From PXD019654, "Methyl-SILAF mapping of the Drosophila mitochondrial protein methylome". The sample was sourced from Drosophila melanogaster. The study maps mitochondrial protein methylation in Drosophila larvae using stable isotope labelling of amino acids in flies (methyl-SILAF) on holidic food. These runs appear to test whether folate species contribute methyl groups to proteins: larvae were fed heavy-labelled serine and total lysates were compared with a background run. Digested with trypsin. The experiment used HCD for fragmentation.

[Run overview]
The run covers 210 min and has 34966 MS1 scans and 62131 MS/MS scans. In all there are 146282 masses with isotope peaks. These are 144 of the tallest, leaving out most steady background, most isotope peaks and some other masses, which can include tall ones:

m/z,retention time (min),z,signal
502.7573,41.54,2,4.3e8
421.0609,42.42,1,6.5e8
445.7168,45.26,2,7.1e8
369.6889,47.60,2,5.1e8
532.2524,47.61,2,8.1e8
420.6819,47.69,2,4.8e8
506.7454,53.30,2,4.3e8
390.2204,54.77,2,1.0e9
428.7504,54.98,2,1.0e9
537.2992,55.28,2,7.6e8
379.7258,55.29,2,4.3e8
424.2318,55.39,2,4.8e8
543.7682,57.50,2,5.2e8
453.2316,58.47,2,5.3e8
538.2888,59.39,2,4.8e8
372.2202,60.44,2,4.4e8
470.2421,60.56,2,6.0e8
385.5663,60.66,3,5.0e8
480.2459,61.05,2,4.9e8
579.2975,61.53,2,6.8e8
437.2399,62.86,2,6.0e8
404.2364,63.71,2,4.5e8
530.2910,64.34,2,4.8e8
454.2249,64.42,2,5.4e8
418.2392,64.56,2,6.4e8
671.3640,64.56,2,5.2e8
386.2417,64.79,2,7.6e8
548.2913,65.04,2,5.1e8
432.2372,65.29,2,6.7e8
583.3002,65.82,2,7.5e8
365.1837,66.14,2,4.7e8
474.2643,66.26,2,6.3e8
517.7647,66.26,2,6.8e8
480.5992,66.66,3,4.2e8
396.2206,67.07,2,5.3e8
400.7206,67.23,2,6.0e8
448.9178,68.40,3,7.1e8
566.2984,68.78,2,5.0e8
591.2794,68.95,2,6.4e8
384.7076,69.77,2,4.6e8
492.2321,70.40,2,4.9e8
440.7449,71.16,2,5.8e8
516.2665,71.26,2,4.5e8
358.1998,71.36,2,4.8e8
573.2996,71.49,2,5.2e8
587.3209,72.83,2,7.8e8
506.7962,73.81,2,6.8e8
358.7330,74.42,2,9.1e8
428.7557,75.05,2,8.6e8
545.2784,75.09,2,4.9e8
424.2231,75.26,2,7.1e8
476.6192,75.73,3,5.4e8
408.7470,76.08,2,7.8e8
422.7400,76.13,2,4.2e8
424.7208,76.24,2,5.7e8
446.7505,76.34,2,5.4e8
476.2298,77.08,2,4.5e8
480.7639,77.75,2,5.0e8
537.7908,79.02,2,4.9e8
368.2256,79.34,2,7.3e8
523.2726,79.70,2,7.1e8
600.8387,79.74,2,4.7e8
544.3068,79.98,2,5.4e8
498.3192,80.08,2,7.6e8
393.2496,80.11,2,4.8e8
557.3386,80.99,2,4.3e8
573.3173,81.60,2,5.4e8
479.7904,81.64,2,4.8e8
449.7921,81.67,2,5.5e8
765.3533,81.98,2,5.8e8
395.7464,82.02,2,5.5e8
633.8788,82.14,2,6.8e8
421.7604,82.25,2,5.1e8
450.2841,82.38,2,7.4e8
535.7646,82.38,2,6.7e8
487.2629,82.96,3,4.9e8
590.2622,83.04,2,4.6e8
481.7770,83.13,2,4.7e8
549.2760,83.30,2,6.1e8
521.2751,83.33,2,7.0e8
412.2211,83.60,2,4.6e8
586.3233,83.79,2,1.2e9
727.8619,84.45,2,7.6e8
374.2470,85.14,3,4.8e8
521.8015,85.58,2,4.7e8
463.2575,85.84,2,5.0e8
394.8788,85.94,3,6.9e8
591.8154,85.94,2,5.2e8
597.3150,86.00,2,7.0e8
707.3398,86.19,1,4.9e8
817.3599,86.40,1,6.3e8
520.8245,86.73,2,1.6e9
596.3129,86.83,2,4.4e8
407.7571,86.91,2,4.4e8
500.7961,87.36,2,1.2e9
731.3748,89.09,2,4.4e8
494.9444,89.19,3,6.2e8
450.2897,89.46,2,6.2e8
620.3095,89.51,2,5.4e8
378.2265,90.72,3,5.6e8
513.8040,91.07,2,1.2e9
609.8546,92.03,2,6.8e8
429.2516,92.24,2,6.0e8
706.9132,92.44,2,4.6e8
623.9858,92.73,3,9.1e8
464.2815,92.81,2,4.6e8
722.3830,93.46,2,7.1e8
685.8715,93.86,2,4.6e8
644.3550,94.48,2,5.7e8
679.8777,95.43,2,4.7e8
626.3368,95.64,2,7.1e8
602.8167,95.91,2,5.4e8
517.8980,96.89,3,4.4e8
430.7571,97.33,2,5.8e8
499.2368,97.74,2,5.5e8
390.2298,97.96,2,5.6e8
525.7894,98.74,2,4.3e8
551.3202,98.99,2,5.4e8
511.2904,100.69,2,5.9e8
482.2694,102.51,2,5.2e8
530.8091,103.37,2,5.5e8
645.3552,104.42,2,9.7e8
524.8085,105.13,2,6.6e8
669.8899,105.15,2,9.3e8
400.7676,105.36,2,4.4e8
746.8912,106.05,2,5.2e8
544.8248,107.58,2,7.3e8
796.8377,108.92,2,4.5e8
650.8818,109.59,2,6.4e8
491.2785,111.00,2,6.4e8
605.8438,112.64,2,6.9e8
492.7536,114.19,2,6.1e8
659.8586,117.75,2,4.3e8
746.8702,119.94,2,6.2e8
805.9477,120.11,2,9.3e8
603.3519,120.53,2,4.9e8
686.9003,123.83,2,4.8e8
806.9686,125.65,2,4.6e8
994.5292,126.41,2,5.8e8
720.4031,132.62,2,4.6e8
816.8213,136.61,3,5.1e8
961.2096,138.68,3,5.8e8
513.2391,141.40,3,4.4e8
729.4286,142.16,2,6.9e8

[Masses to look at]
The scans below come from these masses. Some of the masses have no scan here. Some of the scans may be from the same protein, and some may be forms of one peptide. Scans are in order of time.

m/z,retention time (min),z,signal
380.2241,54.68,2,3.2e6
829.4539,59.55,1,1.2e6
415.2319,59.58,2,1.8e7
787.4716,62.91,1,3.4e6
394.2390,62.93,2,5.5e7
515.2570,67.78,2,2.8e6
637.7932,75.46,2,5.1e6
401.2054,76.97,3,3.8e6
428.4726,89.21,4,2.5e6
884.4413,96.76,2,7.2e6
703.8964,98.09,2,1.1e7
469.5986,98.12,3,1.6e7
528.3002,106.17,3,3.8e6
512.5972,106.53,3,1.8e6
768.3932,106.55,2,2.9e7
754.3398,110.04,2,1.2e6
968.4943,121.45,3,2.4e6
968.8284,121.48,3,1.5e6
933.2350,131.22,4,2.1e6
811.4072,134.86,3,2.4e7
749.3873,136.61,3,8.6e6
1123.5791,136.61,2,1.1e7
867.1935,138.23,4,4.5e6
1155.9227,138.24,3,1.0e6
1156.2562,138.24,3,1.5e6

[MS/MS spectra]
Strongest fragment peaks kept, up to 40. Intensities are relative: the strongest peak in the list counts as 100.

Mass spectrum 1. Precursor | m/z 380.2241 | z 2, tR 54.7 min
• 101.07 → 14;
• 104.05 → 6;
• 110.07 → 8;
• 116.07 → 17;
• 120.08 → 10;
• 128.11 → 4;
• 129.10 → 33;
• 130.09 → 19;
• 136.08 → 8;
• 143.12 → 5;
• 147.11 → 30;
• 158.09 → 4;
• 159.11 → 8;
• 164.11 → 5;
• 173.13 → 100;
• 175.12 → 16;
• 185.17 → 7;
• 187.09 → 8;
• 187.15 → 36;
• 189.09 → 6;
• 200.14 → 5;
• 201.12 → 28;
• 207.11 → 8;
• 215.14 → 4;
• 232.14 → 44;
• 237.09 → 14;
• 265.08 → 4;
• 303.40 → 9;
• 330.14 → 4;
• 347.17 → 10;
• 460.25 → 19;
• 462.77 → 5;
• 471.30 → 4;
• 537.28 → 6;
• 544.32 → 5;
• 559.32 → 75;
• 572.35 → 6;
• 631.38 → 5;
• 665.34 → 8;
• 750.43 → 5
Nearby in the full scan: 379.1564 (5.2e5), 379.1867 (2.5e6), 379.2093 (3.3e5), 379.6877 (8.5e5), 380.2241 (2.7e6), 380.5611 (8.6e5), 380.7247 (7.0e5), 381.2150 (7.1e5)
Matches:
1. TVVIDGR [99%]
What each peak is:
y1-17	158.09
a2	173.13
y1	175.12
b2	201.12
y2	232.14
y3-17	330.14
y3	347.17
y4	460.25
y5	559.32

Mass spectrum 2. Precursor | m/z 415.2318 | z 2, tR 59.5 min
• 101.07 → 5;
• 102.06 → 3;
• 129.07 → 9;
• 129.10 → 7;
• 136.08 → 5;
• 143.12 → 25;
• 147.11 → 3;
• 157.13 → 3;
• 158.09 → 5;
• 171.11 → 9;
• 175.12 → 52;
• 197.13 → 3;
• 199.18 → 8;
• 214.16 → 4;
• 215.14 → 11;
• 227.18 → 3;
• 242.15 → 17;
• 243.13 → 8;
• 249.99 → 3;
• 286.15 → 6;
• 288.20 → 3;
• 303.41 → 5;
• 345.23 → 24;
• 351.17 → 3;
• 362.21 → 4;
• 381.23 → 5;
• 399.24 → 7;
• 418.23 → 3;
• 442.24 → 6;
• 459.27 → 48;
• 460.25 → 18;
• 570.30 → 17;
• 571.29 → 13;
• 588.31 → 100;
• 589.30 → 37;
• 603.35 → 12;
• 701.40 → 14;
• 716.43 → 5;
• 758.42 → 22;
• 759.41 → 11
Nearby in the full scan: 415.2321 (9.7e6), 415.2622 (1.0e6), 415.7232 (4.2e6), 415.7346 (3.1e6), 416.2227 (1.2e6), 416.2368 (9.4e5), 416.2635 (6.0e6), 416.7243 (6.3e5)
Matches:
1. AGIENGLR [99%]
What each peak is:
a2	101.07
immonium E	102.06
b2	129.07
int(GI-28)	143.12
y1-17	158.09
int(GI)	171.11
y1	175.12
a3	214.16
int(IE-28)	215.14
b3	242.15
int(IE)	243.13
y2	288.20
y3	345.23
y4-17	442.24
y4	459.27
y5-18	570.30
y5-17	571.29
y5	588.31
y6	701.40
y7	758.42

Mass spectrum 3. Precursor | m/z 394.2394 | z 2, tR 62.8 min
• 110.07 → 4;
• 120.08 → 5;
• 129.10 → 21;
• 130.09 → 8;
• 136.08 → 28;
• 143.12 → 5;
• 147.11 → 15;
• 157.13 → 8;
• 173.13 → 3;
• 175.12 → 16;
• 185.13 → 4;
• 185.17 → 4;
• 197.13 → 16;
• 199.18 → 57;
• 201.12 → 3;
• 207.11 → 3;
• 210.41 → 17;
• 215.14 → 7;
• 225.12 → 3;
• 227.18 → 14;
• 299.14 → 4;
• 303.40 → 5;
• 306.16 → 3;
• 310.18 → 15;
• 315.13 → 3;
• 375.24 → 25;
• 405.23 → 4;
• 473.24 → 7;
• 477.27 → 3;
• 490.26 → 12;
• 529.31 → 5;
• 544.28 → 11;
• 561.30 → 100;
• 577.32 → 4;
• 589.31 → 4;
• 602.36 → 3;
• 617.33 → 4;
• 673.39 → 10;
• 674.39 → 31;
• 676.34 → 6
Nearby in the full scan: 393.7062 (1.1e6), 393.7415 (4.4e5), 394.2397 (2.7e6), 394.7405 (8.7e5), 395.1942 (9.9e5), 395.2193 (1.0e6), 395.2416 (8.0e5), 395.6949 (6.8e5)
Matches:
1. LLADTVR [99%]
What each peak is:
int(LA-28)	157.13
int(TV-28)	173.13
y1	175.12
int(LA)	185.13
a2	199.18
int(TV)	201.12
b2	227.18
y3	375.24
y4-17	473.24
y4	490.26
y5-17	544.28
y5	561.30
y6	674.39

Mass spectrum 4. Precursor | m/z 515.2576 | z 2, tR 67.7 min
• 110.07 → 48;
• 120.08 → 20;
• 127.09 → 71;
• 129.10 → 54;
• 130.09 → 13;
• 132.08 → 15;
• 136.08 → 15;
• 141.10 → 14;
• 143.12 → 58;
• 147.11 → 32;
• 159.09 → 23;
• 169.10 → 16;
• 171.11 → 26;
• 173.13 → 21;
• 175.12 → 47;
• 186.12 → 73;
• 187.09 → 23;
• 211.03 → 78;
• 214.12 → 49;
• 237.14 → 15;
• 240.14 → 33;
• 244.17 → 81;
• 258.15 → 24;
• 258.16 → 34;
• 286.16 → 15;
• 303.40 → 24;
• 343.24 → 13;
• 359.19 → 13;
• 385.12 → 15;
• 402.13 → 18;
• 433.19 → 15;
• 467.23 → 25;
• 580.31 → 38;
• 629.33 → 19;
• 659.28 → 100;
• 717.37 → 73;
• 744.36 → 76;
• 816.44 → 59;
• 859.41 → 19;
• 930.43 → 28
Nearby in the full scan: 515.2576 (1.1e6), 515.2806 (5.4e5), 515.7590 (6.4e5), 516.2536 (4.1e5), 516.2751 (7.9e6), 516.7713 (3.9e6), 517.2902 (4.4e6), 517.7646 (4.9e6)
Matches:
1. VWDNGDVPK [99%]
What each peak is:
y1-18	129.10
y1-17	130.09
y1	147.11
immonium W	159.09
y2	244.17
y5^2	258.15
a2	258.16
b2	286.16
y3	343.24
int(DNGD)	402.13
y6	629.33
y7	744.36
y8	930.43

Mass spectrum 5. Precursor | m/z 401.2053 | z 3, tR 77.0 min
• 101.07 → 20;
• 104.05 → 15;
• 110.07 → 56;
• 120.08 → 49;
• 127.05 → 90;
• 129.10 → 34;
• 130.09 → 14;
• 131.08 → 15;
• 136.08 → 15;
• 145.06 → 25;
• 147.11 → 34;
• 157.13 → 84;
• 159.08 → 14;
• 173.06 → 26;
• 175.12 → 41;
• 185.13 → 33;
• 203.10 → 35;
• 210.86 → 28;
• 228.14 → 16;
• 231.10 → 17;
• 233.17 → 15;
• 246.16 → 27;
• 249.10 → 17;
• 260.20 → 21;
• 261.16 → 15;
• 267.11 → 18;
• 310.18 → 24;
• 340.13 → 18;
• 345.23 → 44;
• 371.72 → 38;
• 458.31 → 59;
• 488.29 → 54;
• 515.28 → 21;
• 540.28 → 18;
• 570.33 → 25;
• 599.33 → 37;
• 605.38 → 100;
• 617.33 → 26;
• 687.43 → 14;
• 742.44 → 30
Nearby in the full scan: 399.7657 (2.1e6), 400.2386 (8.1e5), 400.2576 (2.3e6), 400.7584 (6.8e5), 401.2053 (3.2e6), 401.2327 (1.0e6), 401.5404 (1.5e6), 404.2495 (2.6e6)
Matches:
1. GDSAEHFLVAR [99%]
What each peak is:
immonium H	110.07
immonium F	120.08
int(SA-28)	131.08
a2	145.06
int(SA)	159.08
b2	173.06
y1	175.12
int(FL-28)	233.17
y2	246.16
int(EH-18)	249.10
int(FL)	261.16
int(EH)	267.11
y3	345.23
y6^2	371.72
y4	458.31
y9^2	515.28
y5	605.38
y6	742.44

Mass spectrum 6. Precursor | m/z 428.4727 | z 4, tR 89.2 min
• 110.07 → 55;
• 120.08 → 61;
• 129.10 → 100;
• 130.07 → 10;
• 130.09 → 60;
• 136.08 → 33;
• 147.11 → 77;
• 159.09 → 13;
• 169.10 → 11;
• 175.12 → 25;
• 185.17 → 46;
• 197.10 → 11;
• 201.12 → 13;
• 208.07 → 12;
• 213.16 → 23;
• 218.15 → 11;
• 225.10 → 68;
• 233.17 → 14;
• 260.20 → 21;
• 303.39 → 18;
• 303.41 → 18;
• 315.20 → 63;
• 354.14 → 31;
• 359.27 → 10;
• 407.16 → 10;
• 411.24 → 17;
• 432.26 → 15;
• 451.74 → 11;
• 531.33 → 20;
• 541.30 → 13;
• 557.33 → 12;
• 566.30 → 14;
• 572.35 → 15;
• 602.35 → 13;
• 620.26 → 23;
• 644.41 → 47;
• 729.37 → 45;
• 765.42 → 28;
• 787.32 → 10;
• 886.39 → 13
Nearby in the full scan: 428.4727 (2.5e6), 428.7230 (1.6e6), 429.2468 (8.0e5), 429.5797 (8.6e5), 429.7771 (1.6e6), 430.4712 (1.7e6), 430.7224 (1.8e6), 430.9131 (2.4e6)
Matches:
1. LSHEVGWHYQDVIK [99%]
What each peak is:
immonium H	110.07
y1-18	129.10
y1-17	130.09
immonium Y	136.08
y1	147.11
immonium W	159.09
b2	201.12
y2	260.20
int(SHE)	354.14
y3	359.27
int(YQD)	407.16
y7^2	451.74
b5	566.30
y5	602.35
y6	765.42

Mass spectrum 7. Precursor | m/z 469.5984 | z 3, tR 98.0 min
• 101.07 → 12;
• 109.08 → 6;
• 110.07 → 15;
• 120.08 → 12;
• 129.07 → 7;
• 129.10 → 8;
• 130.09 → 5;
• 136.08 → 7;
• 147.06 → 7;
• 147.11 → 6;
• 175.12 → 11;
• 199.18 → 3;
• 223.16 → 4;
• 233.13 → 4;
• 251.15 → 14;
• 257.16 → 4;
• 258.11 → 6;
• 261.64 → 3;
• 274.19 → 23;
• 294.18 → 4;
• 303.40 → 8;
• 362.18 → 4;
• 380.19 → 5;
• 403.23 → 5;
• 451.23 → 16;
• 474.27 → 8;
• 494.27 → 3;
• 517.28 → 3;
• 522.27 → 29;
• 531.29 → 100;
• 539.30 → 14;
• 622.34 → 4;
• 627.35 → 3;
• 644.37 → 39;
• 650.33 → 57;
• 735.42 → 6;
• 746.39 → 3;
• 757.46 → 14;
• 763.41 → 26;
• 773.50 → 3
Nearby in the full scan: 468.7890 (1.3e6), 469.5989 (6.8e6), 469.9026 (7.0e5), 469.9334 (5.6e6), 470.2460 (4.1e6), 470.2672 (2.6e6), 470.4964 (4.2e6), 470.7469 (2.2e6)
Matches:
1. HLEAAQLLGAEVR [99%]
What each peak is:
immonium Q	101.07
immonium H	110.07
int(GA)	129.07
y1	175.12
a2	223.16
b2	251.15
y2-17	257.16
int(GAE)	258.11
b5^2	261.64
y2	274.19
b3-18	362.18
b3	380.19
y3	403.23
b4	451.23
y4	474.27
b10-17^2	494.27
b5	522.27
y5	531.29
a6	622.34
y6-17	627.35
y6	644.37
b6	650.33
a7	735.42
b7-17	746.39
y7	757.46
b7	763.41

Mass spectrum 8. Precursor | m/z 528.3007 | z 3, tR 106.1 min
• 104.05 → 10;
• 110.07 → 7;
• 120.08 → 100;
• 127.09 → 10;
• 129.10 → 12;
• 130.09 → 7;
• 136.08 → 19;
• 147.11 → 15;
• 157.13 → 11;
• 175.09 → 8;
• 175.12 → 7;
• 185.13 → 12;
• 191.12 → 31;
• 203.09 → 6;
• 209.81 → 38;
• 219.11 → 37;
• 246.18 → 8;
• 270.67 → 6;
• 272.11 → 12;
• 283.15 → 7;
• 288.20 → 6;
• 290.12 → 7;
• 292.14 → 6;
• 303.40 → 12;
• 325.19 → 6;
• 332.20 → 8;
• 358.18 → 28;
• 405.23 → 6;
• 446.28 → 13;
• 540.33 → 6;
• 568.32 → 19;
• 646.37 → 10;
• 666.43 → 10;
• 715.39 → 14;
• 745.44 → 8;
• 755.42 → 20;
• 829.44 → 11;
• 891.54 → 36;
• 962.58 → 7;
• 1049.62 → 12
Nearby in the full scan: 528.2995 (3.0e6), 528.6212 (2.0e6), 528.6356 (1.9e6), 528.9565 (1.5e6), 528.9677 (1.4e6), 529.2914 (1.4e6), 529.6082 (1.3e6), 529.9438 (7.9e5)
Matches:
1. FALAMSAPQAHLVVK [99%]
What each peak is:
immonium M	104.05
immonium H	110.07
immonium F	120.08
y1-18	129.10
y1-17	130.09
y1	147.11
int(AL-28)	157.13
int(AM-28)	175.09
int(AL)	185.13
a2	191.12
int(AM)	203.09
b2	219.11
y2	246.18
int(AMS-18)	272.11
int(AMS)	290.12
b3	332.20
y8^2	446.28
int(PQAHLV)	646.37
y6	666.43
y8	891.54
y9	962.58
y10	1049.62
Likely co-fragmented peptide: SRNPLFNPGHIFGK/3 at m/z 528.62, with b3 358.18, b5 568.32, b6 715.39, y7 755.42, b7 829.44

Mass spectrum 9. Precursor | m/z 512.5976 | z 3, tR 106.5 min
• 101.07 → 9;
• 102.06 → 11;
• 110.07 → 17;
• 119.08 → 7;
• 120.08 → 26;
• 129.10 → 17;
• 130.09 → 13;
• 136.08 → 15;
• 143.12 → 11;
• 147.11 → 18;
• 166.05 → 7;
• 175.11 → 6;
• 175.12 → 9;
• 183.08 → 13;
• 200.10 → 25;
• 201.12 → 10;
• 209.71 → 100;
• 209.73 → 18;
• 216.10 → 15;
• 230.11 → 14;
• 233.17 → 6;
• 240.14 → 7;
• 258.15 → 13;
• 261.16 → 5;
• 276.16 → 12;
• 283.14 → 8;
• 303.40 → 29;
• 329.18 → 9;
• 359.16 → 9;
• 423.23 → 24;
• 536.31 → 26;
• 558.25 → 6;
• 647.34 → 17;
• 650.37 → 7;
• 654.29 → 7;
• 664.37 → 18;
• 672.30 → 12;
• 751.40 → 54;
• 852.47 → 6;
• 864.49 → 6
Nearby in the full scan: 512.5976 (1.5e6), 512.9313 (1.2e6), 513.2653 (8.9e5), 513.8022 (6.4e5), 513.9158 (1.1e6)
Matches:
1. AQTQENLSQLFEK [99%]
What each peak is:
immonium Q	101.07
immonium E	102.06
immonium F	120.08
y1-18	129.10
y1-17	130.09
y1	147.11
b2-17	183.08
b2	200.10
int(LS)	201.12
int(SQ)	216.10
int(QT)	230.11
int(LF-28)	233.17
y2-18	258.15
int(LF)	261.16
y2	276.16
b3-18	283.14
int(LSQ)	329.18
int(TQE)	359.16
y3	423.23
y4	536.31
b5	558.25
y5-17	647.34
b6-18	654.29
y5	664.37
b6	672.30
y6	751.40
y7	864.49

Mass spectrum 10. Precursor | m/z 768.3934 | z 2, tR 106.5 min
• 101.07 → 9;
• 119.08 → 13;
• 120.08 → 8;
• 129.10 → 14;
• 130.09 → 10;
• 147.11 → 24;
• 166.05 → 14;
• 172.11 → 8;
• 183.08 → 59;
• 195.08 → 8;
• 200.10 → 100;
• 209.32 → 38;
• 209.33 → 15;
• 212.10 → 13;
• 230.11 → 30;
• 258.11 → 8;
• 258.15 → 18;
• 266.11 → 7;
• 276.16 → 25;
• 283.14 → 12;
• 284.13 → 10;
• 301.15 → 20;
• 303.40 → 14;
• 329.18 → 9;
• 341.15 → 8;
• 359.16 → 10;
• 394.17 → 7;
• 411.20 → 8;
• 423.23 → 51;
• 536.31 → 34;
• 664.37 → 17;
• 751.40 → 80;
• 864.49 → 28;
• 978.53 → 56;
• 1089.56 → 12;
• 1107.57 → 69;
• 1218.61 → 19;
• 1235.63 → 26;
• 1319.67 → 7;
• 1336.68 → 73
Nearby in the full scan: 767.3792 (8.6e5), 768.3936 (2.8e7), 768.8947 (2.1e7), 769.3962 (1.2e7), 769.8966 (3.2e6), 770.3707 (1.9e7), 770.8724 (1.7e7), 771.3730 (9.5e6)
Same neutral mass as scan 9, in a different charge state and at about the same time. Shared peaks include scan 9's b2, y1, y2, y3, y4, y5, y6 and y7.
Matches:
1. AQTQENLSQLFEK [99%]
What each peak is:
immonium Q	101.07
immonium F	120.08
y1-18	129.10
y1-17	130.09
y1	147.11
a2	172.11
b2-17	183.08
b2	200.10
int(QT-18)	212.10
int(QT)	230.11
int(QE)	258.11
y2-18	258.15
y2	276.16
b3-18	283.14
b3-17	284.13
b3	301.15
int(LSQ)	329.18
int(TQE-18)	341.15
int(TQE)	359.16
b4-18	411.20
y3	423.23
y4	536.31
y5	664.37
y6	751.40
y7	864.49
y8	978.53
y9-18	1089.56
y9	1107.57
y10-17	1218.61
y10	1235.63
y11-17	1319.67
y11	1336.68

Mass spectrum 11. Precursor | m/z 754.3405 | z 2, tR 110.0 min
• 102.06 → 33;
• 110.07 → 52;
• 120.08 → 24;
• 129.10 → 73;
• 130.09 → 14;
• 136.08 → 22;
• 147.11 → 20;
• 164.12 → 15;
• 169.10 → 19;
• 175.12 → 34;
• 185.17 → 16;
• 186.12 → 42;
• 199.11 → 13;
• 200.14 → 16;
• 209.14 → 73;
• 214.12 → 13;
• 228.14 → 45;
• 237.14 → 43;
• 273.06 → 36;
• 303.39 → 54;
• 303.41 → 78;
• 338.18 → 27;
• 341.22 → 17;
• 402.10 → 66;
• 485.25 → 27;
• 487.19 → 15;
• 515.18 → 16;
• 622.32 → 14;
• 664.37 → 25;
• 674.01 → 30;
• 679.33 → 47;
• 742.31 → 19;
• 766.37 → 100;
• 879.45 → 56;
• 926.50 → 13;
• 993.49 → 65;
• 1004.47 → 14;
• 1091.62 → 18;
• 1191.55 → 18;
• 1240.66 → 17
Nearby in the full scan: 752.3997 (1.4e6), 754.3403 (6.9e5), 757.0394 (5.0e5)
Matches:
1. C(+39.99)EELNLSGHFYR [75%]
What each peak is:
immonium E	102.06
immonium H	110.07
immonium F	120.08
immonium Y	136.08
y1	175.12
int(LN-28)	200.14
int(LN)	228.14
b2	273.06
y2	338.18
int(LNL)	341.22
b3	402.10
y3	485.25
a4	487.19
b4	515.18
y4	622.32
y5	679.33
b6	742.31
y6	766.37
y7	879.45
y8	993.49

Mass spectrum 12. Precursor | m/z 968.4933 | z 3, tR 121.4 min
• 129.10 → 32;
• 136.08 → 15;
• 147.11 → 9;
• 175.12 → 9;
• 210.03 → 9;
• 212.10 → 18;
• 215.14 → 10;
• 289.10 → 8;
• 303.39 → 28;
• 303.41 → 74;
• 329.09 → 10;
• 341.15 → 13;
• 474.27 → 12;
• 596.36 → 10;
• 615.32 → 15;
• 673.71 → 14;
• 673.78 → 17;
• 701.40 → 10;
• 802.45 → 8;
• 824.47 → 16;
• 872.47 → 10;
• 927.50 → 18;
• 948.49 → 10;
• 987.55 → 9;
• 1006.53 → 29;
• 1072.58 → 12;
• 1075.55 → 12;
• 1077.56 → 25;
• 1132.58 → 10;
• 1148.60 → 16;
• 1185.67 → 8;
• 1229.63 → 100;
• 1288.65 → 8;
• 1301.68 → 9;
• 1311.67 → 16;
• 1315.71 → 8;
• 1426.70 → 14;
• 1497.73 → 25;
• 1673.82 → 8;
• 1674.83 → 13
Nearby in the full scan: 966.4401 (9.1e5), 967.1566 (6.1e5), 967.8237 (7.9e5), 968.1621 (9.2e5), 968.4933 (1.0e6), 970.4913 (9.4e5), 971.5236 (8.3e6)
Matches:
1. YGILRPGDTVLEC(+57.02)GAAPGSWTQVAVER isolated at M+1 [90%]
What each peak is:
immonium Y	136.08
y1	175.12
int(C(+57.02)GA)	289.10
y4	474.27
y11^2	615.32
y6	701.40
y7	802.45
b8	872.47
b10	1072.58
y9	1075.55
y10	1132.58
b11	1185.67
y11	1229.63

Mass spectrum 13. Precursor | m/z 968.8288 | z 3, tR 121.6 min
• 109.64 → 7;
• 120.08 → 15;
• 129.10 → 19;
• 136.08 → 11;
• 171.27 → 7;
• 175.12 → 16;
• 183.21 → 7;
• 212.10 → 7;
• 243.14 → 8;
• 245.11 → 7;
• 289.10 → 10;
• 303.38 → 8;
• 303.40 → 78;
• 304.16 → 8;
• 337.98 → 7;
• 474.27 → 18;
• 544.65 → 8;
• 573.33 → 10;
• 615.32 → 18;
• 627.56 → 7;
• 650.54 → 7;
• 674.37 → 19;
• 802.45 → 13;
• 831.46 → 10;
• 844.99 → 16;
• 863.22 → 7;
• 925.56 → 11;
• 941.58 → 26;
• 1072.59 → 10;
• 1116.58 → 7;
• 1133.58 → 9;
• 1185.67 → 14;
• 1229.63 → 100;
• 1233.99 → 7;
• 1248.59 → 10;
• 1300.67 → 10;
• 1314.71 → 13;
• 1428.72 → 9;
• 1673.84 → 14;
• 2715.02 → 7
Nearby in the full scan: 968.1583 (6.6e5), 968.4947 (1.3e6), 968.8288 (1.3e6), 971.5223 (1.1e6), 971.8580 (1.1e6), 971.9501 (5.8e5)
Matches:
1. YGILRPGDTVLEC(+57.02)GAAPGSWTQVAVER isolated at M+2 [90%]
What each peak is:
immonium Y	136.08
y1	175.12
int(LE)	243.14
int(C(+57.02)GA)	289.10
y2	304.16
y4	474.27
y5	573.33
y11^2	615.32
y7	802.45
b10	1072.59
b11	1185.67
y11	1229.63
y12	1300.67
b12	1314.71
y14	1428.72
b16	1673.84

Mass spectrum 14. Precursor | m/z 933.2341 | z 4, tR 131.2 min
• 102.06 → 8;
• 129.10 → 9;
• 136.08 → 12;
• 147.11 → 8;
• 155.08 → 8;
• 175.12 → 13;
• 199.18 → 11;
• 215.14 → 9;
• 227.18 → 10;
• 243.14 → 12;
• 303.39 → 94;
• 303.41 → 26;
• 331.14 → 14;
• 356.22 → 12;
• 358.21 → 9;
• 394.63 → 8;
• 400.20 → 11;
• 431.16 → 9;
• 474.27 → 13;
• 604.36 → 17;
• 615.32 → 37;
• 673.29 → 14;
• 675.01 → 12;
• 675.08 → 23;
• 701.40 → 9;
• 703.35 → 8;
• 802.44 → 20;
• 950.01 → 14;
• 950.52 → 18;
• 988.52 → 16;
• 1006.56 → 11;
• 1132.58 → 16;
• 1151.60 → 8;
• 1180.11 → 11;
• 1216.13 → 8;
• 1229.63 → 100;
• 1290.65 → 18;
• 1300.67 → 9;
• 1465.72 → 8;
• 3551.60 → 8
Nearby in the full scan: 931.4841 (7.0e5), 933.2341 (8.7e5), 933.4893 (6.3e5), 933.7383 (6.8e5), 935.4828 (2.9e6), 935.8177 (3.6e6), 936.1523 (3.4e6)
Matches:
1. LLEIDDKYGILRPGDTVLEC(+57.02)GAAPGSWTQVAVER isolated at M+1 [90%]
What each peak is:
immonium E	102.06
immonium Y	136.08
int(PG)	155.08
y1	175.12
a2	199.18
int(LE-28)	215.14
b2	227.18
int(LE)	243.14
b3	356.22
y4	474.27
y11^2	615.32
y6	701.40
y7	802.44
b17^2	950.01
b17^2 13C	950.52
y8	988.52
b18^2	1006.56
y10	1132.58
y11	1229.63
b24-17^2	1290.65
y12	1300.67

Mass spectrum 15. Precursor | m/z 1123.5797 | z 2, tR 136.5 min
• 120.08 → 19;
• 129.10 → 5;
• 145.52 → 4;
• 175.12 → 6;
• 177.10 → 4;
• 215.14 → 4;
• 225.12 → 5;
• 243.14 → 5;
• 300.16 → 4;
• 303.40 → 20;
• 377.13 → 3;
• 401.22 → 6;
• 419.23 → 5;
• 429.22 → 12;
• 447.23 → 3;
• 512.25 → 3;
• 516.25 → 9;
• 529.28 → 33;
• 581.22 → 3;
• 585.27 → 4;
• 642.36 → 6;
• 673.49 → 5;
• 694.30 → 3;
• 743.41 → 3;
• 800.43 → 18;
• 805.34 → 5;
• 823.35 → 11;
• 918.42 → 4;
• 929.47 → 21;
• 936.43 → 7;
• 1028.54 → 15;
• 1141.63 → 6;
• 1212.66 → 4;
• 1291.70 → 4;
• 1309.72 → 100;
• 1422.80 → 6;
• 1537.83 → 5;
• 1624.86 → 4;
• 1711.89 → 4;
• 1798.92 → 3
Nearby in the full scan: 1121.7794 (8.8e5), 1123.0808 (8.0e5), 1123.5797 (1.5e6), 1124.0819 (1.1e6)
Matches:
1. ELGFSSSDIPALVEGTLPQER isolated at M+1 [99%]
What each peak is:
immonium F	120.08
y1	175.12
a2	215.14
b2-18	225.12
b2	243.14
b3	300.16
int(SSSD)	377.13
a4	419.23
b4-18	429.22
b4	447.23
y4-17	512.25
b5-18	516.25
y4	529.28
y5	642.36
y6	743.41
y7	800.43
b8-18	805.34
b8	823.35
b9-18	918.42
y8	929.47
b9	936.43
y9	1028.54
y10	1141.63
y11	1212.66
y12-18	1291.70
y12	1309.72
y13	1422.80
y14	1537.83
y15	1624.86
y16	1711.89
y17	1798.92

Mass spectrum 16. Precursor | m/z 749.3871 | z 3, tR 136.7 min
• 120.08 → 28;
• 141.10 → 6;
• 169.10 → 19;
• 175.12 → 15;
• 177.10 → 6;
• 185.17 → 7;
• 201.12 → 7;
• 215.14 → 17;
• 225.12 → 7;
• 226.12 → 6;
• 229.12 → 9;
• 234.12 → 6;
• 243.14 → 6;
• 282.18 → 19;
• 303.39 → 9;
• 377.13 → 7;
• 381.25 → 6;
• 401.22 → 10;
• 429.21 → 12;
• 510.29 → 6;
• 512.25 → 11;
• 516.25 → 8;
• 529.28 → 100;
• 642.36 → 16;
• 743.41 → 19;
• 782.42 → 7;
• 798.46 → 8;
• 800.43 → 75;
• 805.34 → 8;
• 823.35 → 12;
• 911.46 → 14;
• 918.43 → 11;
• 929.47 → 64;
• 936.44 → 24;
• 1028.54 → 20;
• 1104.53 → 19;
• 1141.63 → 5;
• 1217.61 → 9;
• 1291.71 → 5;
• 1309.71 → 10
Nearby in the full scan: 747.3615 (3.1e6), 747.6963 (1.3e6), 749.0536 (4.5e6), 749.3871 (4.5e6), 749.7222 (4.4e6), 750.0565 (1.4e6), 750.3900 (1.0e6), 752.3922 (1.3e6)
Matches:
1. ELGFSSSDIPALVEGTLPQER isolated at M+1 [99%]
What each peak is:
immonium F	120.08
int(PA-28)	141.10
int(PA)	169.10
y1	175.12
int(DI-28)	201.12
a2	215.14
b2-18	225.12
int(PQ)	226.12
int(DI)	229.12
b2	243.14
int(IPA)	282.18
int(SSSD)	377.13
int(PALV)	381.25
b4-18	429.21
int(PALVE)	510.29
y4-17	512.25
b5-18	516.25
y4	529.28
y5	642.36
y6	743.41
y7-18	782.42
y7	800.43
b8-18	805.34
b8	823.35
y8-18	911.46
b9-18	918.43
y8	929.47
b9	936.44
y9	1028.54
b11	1104.53
y10	1141.63
b12	1217.61
y12-18	1291.71
y12	1309.71

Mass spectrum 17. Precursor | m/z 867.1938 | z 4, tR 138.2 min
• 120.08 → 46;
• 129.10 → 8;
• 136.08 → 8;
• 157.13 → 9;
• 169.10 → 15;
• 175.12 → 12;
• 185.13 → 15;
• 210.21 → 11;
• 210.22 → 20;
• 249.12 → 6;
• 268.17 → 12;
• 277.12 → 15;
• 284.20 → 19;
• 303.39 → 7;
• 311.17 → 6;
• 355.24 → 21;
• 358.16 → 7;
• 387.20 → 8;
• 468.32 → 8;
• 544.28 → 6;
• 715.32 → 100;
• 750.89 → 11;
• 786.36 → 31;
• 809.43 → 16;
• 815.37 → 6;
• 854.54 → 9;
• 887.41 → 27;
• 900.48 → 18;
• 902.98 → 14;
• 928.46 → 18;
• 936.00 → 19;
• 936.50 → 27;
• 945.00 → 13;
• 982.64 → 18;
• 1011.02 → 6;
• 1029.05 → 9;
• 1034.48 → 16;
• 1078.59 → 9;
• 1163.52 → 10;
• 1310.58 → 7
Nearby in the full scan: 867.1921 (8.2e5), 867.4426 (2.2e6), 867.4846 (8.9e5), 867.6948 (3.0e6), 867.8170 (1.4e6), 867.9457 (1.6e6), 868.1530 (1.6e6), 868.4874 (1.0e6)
Matches:
1. GYSADHALIPHGLSVVISAPAVFEFTAPAC(+57.02)PDR [90%]
What each peak is:
immonium F	120.08
immonium Y	136.08
int(AL-28)	157.13
int(AP)	169.10
y1	175.12
int(AL)	185.13
int(FT)	249.12
int(PAV)	268.17
int(FE)	277.12
y6^2	358.16
y3	387.20
int(PAVFE)	544.28
y6	715.32
b15-18^2	750.89
y7	786.36
b16^2	809.43
b8	815.37
y8	887.41
b18-18^2	900.48
b9	928.46
b19-18^2	936.00
b19-18^2 13C	936.50
b19^2	945.00
b21^2	1029.05
y9	1034.48
b22^2	1078.59
y10	1163.52
y11	1310.58

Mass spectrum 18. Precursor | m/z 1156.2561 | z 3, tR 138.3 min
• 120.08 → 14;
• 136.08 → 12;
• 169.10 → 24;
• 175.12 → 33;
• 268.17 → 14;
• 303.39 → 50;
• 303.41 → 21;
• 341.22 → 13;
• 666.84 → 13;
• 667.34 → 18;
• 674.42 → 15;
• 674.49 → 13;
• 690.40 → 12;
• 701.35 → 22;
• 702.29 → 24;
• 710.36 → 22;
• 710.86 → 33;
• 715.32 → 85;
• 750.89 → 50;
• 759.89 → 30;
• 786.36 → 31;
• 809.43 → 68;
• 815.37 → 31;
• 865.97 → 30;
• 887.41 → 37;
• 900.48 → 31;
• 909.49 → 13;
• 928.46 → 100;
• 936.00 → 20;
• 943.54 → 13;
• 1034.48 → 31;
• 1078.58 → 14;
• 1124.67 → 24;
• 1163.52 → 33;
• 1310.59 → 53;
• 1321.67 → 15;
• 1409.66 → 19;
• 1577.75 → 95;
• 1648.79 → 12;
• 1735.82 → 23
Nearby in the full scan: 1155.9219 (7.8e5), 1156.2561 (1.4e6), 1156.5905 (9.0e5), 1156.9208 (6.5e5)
Matches:
1. GYSADHALIPHGLSVVISAPAVFEFTAPAC(+57.02)PDR isolated at M+1 [99%]
What each peak is:
immonium F	120.08
immonium Y	136.08
int(AP)	169.10
y1	175.12
int(PAV)	268.17
b13^2	666.84
b13^2 13C	667.34
b14-18^2	701.35
b7	702.29
b14^2	710.36
b14^2 13C	710.86
y6	715.32
b15-18^2	750.89
b15^2	759.89
y7	786.36
b16^2	809.43
b8	815.37
b17^2	865.97
y8	887.41
b18-18^2	900.48
b18^2	909.49
b9	928.46
b19-18^2	936.00
y9	1034.48
b22^2	1078.58
y10	1163.52
y11	1310.59
y12	1409.66
y14	1577.75
y15	1648.79
y16	1735.82

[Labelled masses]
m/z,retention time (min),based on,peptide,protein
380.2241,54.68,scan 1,TVVIDGR,RpL13A
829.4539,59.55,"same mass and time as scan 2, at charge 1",AGIENGLR,T3dh
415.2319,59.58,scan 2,AGIENGLR,T3dh
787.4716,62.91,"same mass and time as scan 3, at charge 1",LLADTVR,T3dh
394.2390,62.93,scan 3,LLADTVR,T3dh
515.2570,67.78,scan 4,VWDNGDVPK,Mrm2
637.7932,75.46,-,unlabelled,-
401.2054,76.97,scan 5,GDSAEHFLVAR,Mrm2
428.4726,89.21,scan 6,LSHEVGWHYQDVIK,RpL13A
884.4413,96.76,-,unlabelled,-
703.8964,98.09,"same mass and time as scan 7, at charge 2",HLEAAQLLGAEVR,T3dh
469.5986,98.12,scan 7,HLEAAQLLGAEVR,T3dh
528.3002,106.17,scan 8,FALAMSAPQAHLVVK,Mrm2
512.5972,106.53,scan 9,AQTQENLSQLFEK,T3dh
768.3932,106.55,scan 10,AQTQENLSQLFEK,T3dh
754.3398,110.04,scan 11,C(+39.99)EELNLSGHFYR (uncertain),"RpL13A, if the peptide is right"
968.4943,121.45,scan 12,YGILRPGDTVLEC(+57.02)GAAPGSWTQVAVER isolated at M+1,Mrm2
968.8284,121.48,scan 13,YGILRPGDTVLEC(+57.02)GAAPGSWTQVAVER isolated at M+2,Mrm2
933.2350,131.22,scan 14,LLEIDDKYGILRPGDTVLEC(+57.02)GAAPGSWTQVAVER isolated at M+1,Mrm2
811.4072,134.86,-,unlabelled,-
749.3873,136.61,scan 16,ELGFSSSDIPALVEGTLPQER isolated at M+1,T3dh
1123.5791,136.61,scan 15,ELGFSSSDIPALVEGTLPQER isolated at M+1,T3dh
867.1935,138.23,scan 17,GYSADHALIPHGLSVVISAPAVFEFTAPAC(+57.02)PDR,T3dh
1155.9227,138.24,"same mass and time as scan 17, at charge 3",GYSADHALIPHGLSVVISAPAVFEFTAPAC(+57.02)PDR,T3dh
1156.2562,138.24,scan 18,GYSADHALIPHGLSVVISAPAVFEFTAPAC(+57.02)PDR isolated at M+1,T3dh

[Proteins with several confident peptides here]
- Scans 1 and 6: 2 peptides of Large ribosomal subunit protein uL13 (RpL13A, Q9VNE9). These scans cover residues 8-14 and 143-156 of its 205 residues. Scan 11 may belong here too.
- Scans 2, 3, 7, 9, 10, 15, 16, 17 and 18: 6 peptides of Probable hydroxyacid-oxoacid transhydrogenase, mitochondrial (T3dh, Q9W265). These scans cover residues 344-389, 399-405, 411-439 and 447-459 of its 464 residues.
- Scans 4, 5, 8, 12, 13 and 14: 5 peptides of rRNA methyltransferase 2, mitochondrial (Mrm2, Q9VDT6). These scans cover residues 67-100, 187-210 and 232-242 of its 250 residues.